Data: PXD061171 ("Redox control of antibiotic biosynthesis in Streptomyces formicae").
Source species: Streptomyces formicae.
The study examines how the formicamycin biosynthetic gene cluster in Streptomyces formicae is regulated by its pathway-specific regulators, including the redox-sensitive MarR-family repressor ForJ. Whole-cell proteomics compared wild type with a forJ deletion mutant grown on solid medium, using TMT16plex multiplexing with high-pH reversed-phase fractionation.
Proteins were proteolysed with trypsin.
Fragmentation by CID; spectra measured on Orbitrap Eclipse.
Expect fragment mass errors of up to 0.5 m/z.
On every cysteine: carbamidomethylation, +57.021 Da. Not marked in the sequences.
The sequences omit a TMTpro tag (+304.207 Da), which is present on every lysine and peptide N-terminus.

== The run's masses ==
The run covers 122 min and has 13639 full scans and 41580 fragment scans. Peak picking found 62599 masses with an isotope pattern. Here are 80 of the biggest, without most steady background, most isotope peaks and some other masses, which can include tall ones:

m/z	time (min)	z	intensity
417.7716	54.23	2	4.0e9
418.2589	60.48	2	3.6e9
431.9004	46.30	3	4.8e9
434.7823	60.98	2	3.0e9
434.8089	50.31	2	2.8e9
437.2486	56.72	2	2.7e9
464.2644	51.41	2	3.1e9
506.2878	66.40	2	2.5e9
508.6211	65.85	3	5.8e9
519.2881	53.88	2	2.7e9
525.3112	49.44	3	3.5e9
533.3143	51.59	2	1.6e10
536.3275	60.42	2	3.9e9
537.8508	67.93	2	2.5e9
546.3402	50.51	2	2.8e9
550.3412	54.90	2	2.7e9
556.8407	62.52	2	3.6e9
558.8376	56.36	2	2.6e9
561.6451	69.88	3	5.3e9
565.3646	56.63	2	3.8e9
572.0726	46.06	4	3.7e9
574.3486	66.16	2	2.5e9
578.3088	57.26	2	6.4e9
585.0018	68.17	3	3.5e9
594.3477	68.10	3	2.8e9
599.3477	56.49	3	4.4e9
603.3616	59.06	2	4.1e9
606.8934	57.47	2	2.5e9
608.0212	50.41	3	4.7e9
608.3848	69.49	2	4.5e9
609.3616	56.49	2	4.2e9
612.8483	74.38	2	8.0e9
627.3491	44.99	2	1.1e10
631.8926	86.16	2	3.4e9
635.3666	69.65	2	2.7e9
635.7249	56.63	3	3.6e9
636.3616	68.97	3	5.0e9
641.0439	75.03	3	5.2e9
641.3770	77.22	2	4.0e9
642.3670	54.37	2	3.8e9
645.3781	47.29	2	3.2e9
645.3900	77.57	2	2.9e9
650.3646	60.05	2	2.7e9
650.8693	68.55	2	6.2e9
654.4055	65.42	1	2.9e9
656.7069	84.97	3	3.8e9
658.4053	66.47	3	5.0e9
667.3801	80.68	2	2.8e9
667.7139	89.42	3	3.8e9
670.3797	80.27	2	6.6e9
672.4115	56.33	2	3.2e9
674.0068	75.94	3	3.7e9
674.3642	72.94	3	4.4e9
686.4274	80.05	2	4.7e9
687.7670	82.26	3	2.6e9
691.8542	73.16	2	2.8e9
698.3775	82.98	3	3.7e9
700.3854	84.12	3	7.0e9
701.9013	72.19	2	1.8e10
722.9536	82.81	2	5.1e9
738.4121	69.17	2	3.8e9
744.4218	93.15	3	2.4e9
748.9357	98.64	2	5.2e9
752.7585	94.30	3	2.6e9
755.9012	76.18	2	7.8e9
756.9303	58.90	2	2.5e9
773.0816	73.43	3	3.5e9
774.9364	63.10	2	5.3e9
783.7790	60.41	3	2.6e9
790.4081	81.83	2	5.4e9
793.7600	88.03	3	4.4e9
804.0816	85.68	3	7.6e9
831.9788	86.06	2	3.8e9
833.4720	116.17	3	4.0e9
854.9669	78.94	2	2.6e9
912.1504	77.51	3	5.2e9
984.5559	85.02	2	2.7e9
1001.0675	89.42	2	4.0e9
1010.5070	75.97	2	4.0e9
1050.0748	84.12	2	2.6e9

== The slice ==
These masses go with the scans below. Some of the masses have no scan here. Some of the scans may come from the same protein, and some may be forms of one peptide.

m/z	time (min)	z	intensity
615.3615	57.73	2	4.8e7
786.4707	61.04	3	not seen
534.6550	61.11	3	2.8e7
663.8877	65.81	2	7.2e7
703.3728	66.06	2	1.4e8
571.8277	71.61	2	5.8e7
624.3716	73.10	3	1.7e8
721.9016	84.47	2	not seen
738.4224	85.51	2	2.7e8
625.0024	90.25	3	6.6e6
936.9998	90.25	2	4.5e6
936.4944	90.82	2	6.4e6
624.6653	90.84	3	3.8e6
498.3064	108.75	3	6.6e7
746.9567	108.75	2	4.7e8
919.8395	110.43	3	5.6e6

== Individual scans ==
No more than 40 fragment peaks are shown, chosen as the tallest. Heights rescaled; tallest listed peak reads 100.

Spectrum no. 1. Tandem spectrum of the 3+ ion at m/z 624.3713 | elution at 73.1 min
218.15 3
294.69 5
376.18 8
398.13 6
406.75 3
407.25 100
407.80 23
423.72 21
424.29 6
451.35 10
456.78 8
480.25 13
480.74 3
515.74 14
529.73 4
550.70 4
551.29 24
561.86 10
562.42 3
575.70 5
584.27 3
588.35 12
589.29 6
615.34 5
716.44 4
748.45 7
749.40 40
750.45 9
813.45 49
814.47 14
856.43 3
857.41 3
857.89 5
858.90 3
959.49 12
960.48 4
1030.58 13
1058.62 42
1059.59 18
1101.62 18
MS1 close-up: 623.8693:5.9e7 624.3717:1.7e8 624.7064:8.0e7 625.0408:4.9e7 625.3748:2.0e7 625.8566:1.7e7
Shortlist:
1. APFEPLVPGAHK	high
From: Omega-amino acid--pyruvate aminotransferase (KY5_5809c, A0A291QH32)
Interpreted peaks: 294.69 -> y(2)^2+ | 376.18 -> b(1) | 407.25 -> y(5)^2+ | 423.72 -> b(5)^2+ | 451.35 -> y(1) | 456.78 -> y(6)^2+ | 480.25 -> b(6)^2+ | 529.73 -> b(7)^2+ | 561.86 -> y(8)^2+ | 588.35 -> y(2) | 716.44 -> y(4) | 748.45 -> y(11)^2+ | 749.40 -> b(4) | 750.45 -> b(4) iso1 | 813.45 -> y(5) | 814.47 -> y(5) iso1 | 959.49 -> b(6) | 960.48 -> b(6) iso1 | 1030.58 -> a(7) | 1058.62 -> b(7) | 1059.59 -> b(7) iso1

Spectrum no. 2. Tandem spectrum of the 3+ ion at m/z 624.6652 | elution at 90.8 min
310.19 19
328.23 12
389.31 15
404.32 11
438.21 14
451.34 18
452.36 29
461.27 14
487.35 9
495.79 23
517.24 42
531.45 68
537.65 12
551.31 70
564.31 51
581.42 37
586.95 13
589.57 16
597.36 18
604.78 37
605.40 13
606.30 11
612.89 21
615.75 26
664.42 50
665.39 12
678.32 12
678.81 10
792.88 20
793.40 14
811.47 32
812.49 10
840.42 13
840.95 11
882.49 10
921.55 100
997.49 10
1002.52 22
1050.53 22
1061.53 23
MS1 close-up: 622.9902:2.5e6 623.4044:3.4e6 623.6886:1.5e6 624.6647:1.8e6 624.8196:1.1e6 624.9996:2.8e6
Shortlist:
1. VLDNEDAFFQTLR	high
From: Omega-amino acid--pyruvate aminotransferase (KY5_5809c, A0A291QH32)
Interpreted peaks: 389.31 -> y(3) | 404.32 -> b(1) | 495.79 -> b(6)^2+ | 517.24 -> y(4) | 531.45 -> b(7)^2+ | 604.78 -> b(8)^2+ | 664.42 -> y(5) | 665.39 -> y(5) iso1 | 678.32 -> y(11)^2+ or b(9)^2+ | 792.88 -> b(11)^2+ | 811.47 -> y(6) | 812.49 -> y(6) iso1 | 840.42 -> b(12)-18^2+ | 882.49 -> y(7) | 997.49 -> y(8) | 1061.53 -> b(7)

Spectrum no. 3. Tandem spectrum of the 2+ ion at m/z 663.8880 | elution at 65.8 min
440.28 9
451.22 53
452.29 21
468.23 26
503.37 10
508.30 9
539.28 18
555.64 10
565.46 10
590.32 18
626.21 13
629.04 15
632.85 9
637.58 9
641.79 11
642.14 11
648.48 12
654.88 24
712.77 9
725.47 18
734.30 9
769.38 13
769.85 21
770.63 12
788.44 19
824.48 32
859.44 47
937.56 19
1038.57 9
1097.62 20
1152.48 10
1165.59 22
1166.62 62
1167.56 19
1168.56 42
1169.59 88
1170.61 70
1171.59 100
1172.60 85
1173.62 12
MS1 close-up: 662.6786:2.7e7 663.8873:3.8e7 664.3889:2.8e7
Shortlist:
1. YASVVLTGGR	high
From: 6-phosphogluconolactonase (pgl, A0A291Q556)
Interpreted peaks: 440.28 -> a(1) | 468.23 -> b(1) | 503.37 -> y(5) | 539.28 -> b(2) | 626.21 -> b(3) | 654.88 -> precursor-18^2+ | 725.47 -> b(4) | 788.44 -> y(8) | 824.48 -> b(5) | 859.44 -> y(9) | 937.56 -> b(6) | 1038.57 -> b(7) | 1152.48 -> b(9)

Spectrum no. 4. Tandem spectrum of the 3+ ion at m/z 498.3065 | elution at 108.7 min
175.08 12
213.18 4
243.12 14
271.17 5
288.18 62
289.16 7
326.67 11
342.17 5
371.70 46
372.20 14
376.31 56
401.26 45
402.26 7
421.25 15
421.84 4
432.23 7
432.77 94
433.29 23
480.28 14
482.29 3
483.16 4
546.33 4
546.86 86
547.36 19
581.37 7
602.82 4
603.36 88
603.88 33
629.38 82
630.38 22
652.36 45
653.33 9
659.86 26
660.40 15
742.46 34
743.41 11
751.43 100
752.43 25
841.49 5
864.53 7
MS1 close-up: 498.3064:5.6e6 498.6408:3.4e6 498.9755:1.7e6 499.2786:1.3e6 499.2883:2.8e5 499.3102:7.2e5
Shortlist:
1. EFAVLEVLLR	high
From: Transcriptional regulatory protein CutR (KY5_5991, A0A291QH18)
Interpreted peaks: 175.08 -> y(1) | 271.17 -> y(2)-17 | 288.18 -> y(2) | 326.67 -> b(3)^2+ | 371.70 -> y(6)^2+ | 376.31 -> b(4)^2+ | 401.26 -> y(3) | 402.26 -> y(3) iso1 | 421.25 -> y(7)^2+ | 432.77 -> b(5)^2+ | 482.29 -> y(4)-18 | 546.86 -> b(7)^2+ | 581.37 -> b(2) | 603.36 -> b(8)^2+ | 629.38 -> y(5) | 630.38 -> y(5) iso1 | 652.36 -> b(3) | 653.33 -> b(3) iso1 | 659.86 -> b(9)^2+ | 742.46 -> y(6) | 743.41 -> y(6) iso1 | 751.43 -> b(4) | 752.43 -> b(4) iso1 | 841.49 -> y(7) | 864.53 -> b(5)

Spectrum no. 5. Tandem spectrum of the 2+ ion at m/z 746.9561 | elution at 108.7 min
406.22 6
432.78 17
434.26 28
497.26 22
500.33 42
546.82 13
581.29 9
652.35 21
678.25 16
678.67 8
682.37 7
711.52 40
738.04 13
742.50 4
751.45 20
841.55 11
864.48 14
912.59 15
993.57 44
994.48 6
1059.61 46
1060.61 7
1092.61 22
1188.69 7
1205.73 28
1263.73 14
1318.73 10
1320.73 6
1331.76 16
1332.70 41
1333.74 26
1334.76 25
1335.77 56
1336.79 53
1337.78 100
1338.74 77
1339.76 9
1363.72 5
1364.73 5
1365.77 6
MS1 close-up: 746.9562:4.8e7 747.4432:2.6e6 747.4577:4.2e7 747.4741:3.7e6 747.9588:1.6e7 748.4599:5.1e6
Same neutral mass as scan 4, in a different charge state and at about the same time. Shared peaks include that scan's b(2), b(3), b(4), b(5), y(6) and y(7).
Shortlist:
1. EFAVLEVLLR	high
From: Transcriptional regulatory protein CutR (KY5_5991, A0A291QH18)
Interpreted peaks: 406.22 -> a(1) | 434.26 -> b(1) | 500.33 -> y(4) | 581.29 -> b(2) | 652.35 -> b(3) | 738.04 -> precursor-18^2+ | 742.50 -> y(6) | 751.45 -> b(4) | 841.55 -> y(7) | 864.48 -> b(5) | 912.59 -> y(8) | 993.57 -> b(6) | 994.48 -> b(6) iso1 | 1059.61 -> y(9) | 1060.61 -> y(9) iso1 | 1092.61 -> b(7) | 1188.69 -> b(8)-17 | 1205.73 -> b(8) | 1318.73 -> b(9)

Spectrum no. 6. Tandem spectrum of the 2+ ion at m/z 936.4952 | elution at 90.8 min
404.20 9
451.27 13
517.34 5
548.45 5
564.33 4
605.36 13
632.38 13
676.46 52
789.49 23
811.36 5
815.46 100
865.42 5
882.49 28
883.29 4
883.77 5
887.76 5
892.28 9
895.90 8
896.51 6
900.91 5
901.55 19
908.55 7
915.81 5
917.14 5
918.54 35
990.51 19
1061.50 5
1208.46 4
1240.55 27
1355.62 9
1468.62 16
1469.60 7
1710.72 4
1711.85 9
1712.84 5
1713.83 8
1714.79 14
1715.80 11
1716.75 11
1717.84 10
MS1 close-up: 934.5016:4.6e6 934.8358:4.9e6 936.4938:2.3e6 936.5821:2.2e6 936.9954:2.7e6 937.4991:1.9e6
Same neutral mass as scan 2, at another charge and at about the same time. Recurring here: scan 2's b(1), b(7), y(6) and y(7).
Shortlist:
1. VLDNEDAFFQTLR	high
From: Omega-amino acid--pyruvate aminotransferase (KY5_5809c, A0A291QH32)
Interpreted peaks: 404.20 -> b(1) | 632.38 -> b(3) | 811.36 -> y(6) | 865.42 -> y(7)-17 | 882.49 -> y(7) | 990.51 -> b(6) | 1061.50 -> b(7) | 1208.46 -> b(8) | 1240.55 -> y(10) | 1355.62 -> y(11) or b(9) | 1468.62 -> y(12) | 1469.60 -> y(12) iso1

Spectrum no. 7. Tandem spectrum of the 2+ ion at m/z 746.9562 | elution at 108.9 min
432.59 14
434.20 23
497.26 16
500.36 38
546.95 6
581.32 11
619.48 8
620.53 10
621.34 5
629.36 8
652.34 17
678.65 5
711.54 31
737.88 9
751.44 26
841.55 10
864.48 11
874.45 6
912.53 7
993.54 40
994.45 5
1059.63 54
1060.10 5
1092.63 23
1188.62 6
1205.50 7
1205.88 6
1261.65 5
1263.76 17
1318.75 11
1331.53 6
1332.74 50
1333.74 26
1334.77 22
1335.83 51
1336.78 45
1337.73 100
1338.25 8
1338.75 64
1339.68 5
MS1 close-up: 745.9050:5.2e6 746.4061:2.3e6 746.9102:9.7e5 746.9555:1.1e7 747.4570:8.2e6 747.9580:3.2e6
Same neutral mass as scan 4, at another charge and at about the same time. Recurring here: scan 4's b(2), b(3), b(4), b(5), y(5) and y(7).
Shortlist:
1. EFAVLEVLLR	high
From: Transcriptional regulatory protein CutR (KY5_5991, A0A291QH18)
Interpreted peaks: 434.20 -> b(1) | 500.36 -> y(4) | 581.32 -> b(2) | 629.36 -> y(5) | 652.34 -> b(3) | 737.88 -> precursor-18^2+ | 751.44 -> b(4) | 841.55 -> y(7) | 864.48 -> b(5) | 912.53 -> y(8) | 993.54 -> b(6) | 994.45 -> b(6) iso1 | 1059.63 -> y(9) | 1092.63 -> b(7) | 1188.62 -> b(8)-17 | 1205.88 -> b(8) | 1318.75 -> b(9)

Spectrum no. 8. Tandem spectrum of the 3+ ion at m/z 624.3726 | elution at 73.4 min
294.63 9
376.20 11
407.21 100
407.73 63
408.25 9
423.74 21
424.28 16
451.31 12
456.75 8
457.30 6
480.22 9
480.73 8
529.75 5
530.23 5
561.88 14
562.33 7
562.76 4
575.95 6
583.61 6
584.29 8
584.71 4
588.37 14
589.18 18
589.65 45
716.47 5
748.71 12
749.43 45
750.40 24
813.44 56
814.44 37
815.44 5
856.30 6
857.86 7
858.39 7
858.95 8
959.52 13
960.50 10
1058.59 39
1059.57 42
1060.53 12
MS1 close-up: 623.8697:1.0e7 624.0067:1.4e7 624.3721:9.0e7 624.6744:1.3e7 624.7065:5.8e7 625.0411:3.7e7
Same precursor as scan 1 and at about the same time. Shared peaks include that scan's y(2), y(2)^2+, y(4), y(5), y(5)^2+, y(6)^2+, y(8)^2+ and y(11)^2+.
Shortlist:
1. APFEPLVPGAHK	high
From: Omega-amino acid--pyruvate aminotransferase (KY5_5809c, A0A291QH32)
Interpreted peaks: 294.63 -> y(2)^2+ | 376.20 -> b(1) | 407.21 -> y(5)^2+ | 423.74 -> b(5)^2+ | 451.31 -> y(1) | 456.75 -> y(6)^2+ | 480.22 -> b(6)^2+ | 529.75 -> b(7)^2+ | 561.88 -> y(8)^2+ | 588.37 -> y(2) | 716.47 -> y(4) | 748.71 -> y(11)^2+ | 749.43 -> b(4) | 750.40 -> b(4) iso1 | 813.44 -> y(5) | 814.44 -> y(5) iso1 | 959.52 -> b(6) | 960.50 -> b(6) iso1 | 1058.59 -> b(7)

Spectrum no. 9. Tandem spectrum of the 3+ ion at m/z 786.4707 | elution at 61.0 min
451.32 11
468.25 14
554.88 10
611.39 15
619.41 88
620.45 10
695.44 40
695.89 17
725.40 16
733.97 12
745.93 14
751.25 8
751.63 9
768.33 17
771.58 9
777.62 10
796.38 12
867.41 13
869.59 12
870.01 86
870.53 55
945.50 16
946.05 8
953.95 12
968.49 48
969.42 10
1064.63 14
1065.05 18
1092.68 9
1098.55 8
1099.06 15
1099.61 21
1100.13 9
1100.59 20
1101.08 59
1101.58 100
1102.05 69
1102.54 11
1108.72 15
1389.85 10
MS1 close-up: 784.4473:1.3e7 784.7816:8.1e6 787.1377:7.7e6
Shortlist:
1. YAGEAATPALGKPAK	high
From: Adenylate cyclase (KY5_2720c, A0A291Q860)
Interpreted peaks: 451.32 -> y(1) | 468.25 -> b(1) | 554.88 -> y(5)^2+ | 611.39 -> y(6)^2+ | 619.41 -> y(3) | 620.45 -> y(3) iso1 | 695.44 -> y(8)^2+ | 725.40 -> b(4) | 745.93 -> y(9)^2+ | 796.38 -> b(5) | 867.41 -> b(6) | 870.01 -> b(12)^2+ | 953.95 -> b(14)^2+ | 968.49 -> b(7) | 969.42 -> b(7) iso1 | 1108.72 -> y(5) | 1389.85 -> y(8)

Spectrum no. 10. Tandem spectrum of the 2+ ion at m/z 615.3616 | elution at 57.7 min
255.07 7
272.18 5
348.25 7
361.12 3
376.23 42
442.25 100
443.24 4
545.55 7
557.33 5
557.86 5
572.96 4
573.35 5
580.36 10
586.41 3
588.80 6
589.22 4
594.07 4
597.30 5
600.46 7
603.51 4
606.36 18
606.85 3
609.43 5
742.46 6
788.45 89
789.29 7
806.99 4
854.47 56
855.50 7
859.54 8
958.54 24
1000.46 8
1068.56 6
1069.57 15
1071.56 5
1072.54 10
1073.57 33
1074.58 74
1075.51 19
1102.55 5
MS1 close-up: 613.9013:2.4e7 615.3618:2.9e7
Shortlist:
1. APLSDAVPR	high
From: Adenylate cyclase (KY5_2720c, A0A291Q860)
Interpreted peaks: 255.07 -> y(2)-17 | 272.18 -> y(2) | 348.25 -> a(1) | 376.23 -> b(1) | 442.25 -> y(4) | 443.24 -> y(4) iso1 | 557.33 -> y(5) | 586.41 -> b(3) | 606.36 -> precursor-18^2+ | 788.45 -> b(5) | 789.29 -> b(5) iso1 | 854.47 -> y(8) | 855.50 -> y(8) iso1 | 859.54 -> b(6) | 958.54 -> b(7)

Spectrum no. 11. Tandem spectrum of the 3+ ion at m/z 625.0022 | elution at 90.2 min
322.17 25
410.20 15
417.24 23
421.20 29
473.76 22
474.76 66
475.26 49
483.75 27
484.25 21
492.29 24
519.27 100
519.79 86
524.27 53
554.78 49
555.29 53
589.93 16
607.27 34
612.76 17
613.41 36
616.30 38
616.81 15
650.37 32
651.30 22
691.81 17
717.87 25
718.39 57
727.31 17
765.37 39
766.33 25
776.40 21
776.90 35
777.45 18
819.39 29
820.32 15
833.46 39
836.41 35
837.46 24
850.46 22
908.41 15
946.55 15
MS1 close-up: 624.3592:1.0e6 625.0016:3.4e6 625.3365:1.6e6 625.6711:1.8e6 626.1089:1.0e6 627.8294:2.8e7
Shortlist:
1. VQWTFAADGTAVFR	high
From: Polyketide cyclase/dehydrase (KY5_0844, A0A291Q2N0)
Interpreted peaks: 322.17 -> y(2) | 421.20 -> y(3) | 492.29 -> y(4) | 555.29 -> b(7)^2+ | 612.76 -> b(8)^2+ | 650.37 -> y(6) | 691.81 -> b(10)^2+ | 717.87 -> b(11)-18^2+ | 718.39 -> b(3) | 765.37 -> y(7) | 776.90 -> b(12)^2+ | 819.39 -> b(4) or y(8)-17 | 836.41 -> y(8) | 837.46 -> y(8) iso1

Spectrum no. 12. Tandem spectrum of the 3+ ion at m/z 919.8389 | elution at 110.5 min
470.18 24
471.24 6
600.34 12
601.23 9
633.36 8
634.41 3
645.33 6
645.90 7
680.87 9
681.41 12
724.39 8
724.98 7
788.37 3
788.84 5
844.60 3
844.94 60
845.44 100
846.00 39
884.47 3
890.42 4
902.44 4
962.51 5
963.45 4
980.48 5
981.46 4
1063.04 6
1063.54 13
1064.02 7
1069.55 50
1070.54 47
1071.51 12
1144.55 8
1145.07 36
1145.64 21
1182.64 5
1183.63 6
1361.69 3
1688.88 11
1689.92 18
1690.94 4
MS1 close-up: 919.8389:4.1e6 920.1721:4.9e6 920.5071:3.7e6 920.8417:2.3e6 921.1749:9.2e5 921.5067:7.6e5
Shortlist:
1. TLWLLDTAAASQLPPELYPPSVA	low
From: 6-phosphogluconolactonase (pgl, A0A291Q556), if the peptide is right
Interpreted peaks: 470.18 -> y(5) | 471.24 -> y(5) iso1 | 633.36 -> y(6) | 634.41 -> y(6) iso1 | 680.87 -> b(10)^2+ | 724.39 -> b(11)^2+ | 788.37 -> b(12)^2+ | 845.44 -> b(13)^2+ | 884.47 -> b(14)-18^2+ | 1063.54 -> b(17)^2+ | 1069.55 -> y(10) | 1145.07 -> b(18)^2+ | 1182.64 -> y(11) | 1688.88 -> b(13)

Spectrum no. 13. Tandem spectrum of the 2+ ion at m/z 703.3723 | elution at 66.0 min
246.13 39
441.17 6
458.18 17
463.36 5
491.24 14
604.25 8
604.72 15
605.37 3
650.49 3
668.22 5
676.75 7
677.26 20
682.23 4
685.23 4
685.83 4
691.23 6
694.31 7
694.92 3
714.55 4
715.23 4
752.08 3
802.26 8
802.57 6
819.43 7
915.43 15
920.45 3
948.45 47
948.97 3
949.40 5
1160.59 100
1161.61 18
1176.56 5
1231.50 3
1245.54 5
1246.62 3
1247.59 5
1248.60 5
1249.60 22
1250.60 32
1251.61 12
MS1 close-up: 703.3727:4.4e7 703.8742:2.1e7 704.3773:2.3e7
Shortlist:
1. WLSGAEPDAR	high
From: Pigment protein (KY5_8117, A0A291QNQ0)
Interpreted peaks: 246.13 -> y(2) | 441.17 -> y(4)-17 | 458.18 -> y(4) | 463.36 -> a(1) | 491.24 -> b(1) | 604.25 -> b(2) | 691.23 -> b(3) | 694.31 -> precursor-18^2+ | 715.23 -> y(7) | 802.26 -> y(8) | 819.43 -> b(5) | 915.43 -> y(9) | 920.45 -> a(6) | 948.45 -> b(6) | 1160.59 -> b(8) | 1161.61 -> b(8) iso1 | 1231.50 -> b(9)

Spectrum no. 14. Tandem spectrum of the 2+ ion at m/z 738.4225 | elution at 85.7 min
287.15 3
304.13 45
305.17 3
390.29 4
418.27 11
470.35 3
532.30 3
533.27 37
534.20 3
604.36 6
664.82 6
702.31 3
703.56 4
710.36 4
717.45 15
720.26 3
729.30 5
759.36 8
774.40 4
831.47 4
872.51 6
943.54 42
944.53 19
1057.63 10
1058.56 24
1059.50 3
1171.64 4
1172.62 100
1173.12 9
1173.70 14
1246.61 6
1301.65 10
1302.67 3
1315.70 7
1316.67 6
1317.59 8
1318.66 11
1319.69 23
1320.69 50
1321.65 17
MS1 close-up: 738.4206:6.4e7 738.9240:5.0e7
Shortlist:
1. IDALGGLIDER	high
From: Pigment protein (KY5_8117, A0A291QNQ0)
Interpreted peaks: 287.15 -> y(2)-17 | 304.13 -> y(2) | 390.29 -> a(1) | 418.27 -> b(1) | 532.30 -> y(4) | 533.27 -> b(2) | 534.20 -> b(2) iso1 | 604.36 -> b(3) | 702.31 -> y(6) | 717.45 -> b(4) | 729.30 -> precursor-18^2+ | 759.36 -> y(7) | 774.40 -> b(5) | 831.47 -> b(6) | 872.51 -> y(8) | 943.54 -> y(9) | 1057.63 -> b(8) | 1058.56 -> y(10) | 1059.50 -> y(10) iso1 | 1172.62 -> b(9) | 1301.65 -> b(10) | 1302.67 -> b(10) iso1

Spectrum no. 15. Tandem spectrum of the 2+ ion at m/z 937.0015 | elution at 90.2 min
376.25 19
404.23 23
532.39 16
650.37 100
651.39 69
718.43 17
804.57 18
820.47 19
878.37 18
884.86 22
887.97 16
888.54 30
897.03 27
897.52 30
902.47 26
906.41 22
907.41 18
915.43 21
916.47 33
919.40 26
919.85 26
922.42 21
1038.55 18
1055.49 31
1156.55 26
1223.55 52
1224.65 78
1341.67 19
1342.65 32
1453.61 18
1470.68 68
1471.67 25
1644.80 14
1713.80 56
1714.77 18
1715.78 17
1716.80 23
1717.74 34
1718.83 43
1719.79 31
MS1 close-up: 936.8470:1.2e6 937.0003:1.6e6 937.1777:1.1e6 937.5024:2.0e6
Shortlist:
1. VQWTFAADGTAVFR	fairly high
From: Polyketide cyclase/dehydrase (KY5_0844, A0A291Q2N0)
Interpreted peaks: 376.25 -> a(1) | 404.23 -> b(1) | 532.39 -> b(2) | 650.37 -> y(6) | 718.43 -> b(3) | 1223.55 -> b(8) | 1341.67 -> y(12)

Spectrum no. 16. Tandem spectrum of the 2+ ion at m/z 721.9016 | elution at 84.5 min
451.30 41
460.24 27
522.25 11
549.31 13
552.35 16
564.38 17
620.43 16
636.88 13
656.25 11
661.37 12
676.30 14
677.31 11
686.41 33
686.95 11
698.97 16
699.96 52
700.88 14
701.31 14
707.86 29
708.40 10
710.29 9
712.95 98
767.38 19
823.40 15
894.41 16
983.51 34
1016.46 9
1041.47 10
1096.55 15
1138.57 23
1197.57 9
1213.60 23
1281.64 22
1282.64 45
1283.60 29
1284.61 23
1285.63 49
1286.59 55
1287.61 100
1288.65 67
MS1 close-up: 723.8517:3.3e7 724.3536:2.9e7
Shortlist:
1. PFAFSELTAR	high
From: Transcriptional regulatory protein CutR (KY5_5991, A0A291QH18)
Interpreted peaks: 460.24 -> y(4) | 549.31 -> b(2) | 620.43 -> b(3) | 676.30 -> y(6) | 712.95 -> precursor-18^2+ | 767.38 -> b(4) | 823.40 -> y(7) | 894.41 -> y(8) | 983.51 -> b(6) | 1041.47 -> y(9) | 1096.55 -> b(7) | 1197.57 -> b(8)

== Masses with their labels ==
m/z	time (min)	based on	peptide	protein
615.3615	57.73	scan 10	APLSDAVPR	Adenylate cyclase (A0A291Q860)
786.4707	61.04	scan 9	YAGEAATPALGKPAK	Adenylate cyclase (A0A291Q860)
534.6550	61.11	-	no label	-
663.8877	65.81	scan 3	YASVVLTGGR	pgl
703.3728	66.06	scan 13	WLSGAEPDAR	Pigment protein (A0A291QNQ0)
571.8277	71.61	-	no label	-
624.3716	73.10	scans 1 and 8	APFEPLVPGAHK	Omega-amino acid--pyruvate aminotransferase (A0A291QH32)
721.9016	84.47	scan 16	PFAFSELTAR	Transcriptional regulatory protein CutR (A0A291QH18)
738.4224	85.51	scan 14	IDALGGLIDER	Pigment protein (A0A291QNQ0)
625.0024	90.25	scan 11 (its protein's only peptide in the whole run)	VQWTFAADGTAVFR	Polyketide cyclase/dehydrase (A0A291Q2N0) (rests on one peptide)
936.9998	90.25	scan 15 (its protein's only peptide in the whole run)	VQWTFAADGTAVFR	Polyketide cyclase/dehydrase (A0A291Q2N0) (rests on one peptide)
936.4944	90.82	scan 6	VLDNEDAFFQTLR	Omega-amino acid--pyruvate aminotransferase (A0A291QH32)
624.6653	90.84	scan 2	VLDNEDAFFQTLR	Omega-amino acid--pyruvate aminotransferase (A0A291QH32)
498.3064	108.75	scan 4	EFAVLEVLLR	Transcriptional regulatory protein CutR (A0A291QH18)
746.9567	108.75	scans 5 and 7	EFAVLEVLLR	Transcriptional regulatory protein CutR (A0A291QH18)
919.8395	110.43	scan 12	TLWLLDTAAASQLPPELYPPSVA (uncertain)	pgl, if the peptide is right

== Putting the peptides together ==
- Scans 1, 2, 6 and 8: 2 peptides of Omega-amino acid--pyruvate aminotransferase (KY5_5809c, A0A291QH32). These scans cover residues 171-182 and 350-362 of its 459 residues.
- Scans 4, 5, 7 and 16: 2 peptides of Transcriptional regulatory protein CutR (KY5_5991, A0A291QH18). These scans cover residues 102-111 and 154-163 of its 217 residues.
- Scans 9 and 10: 2 peptides of Adenylate cyclase (KY5_2720c, A0A291Q860). These scans cover residues 88-96 and 451-465 of its 544 residues.
- Scans 13 and 14: 2 peptides of Pigment protein (KY5_8117, A0A291QNQ0). These scans cover residues 20-30 and 376-385 of its 392 residues.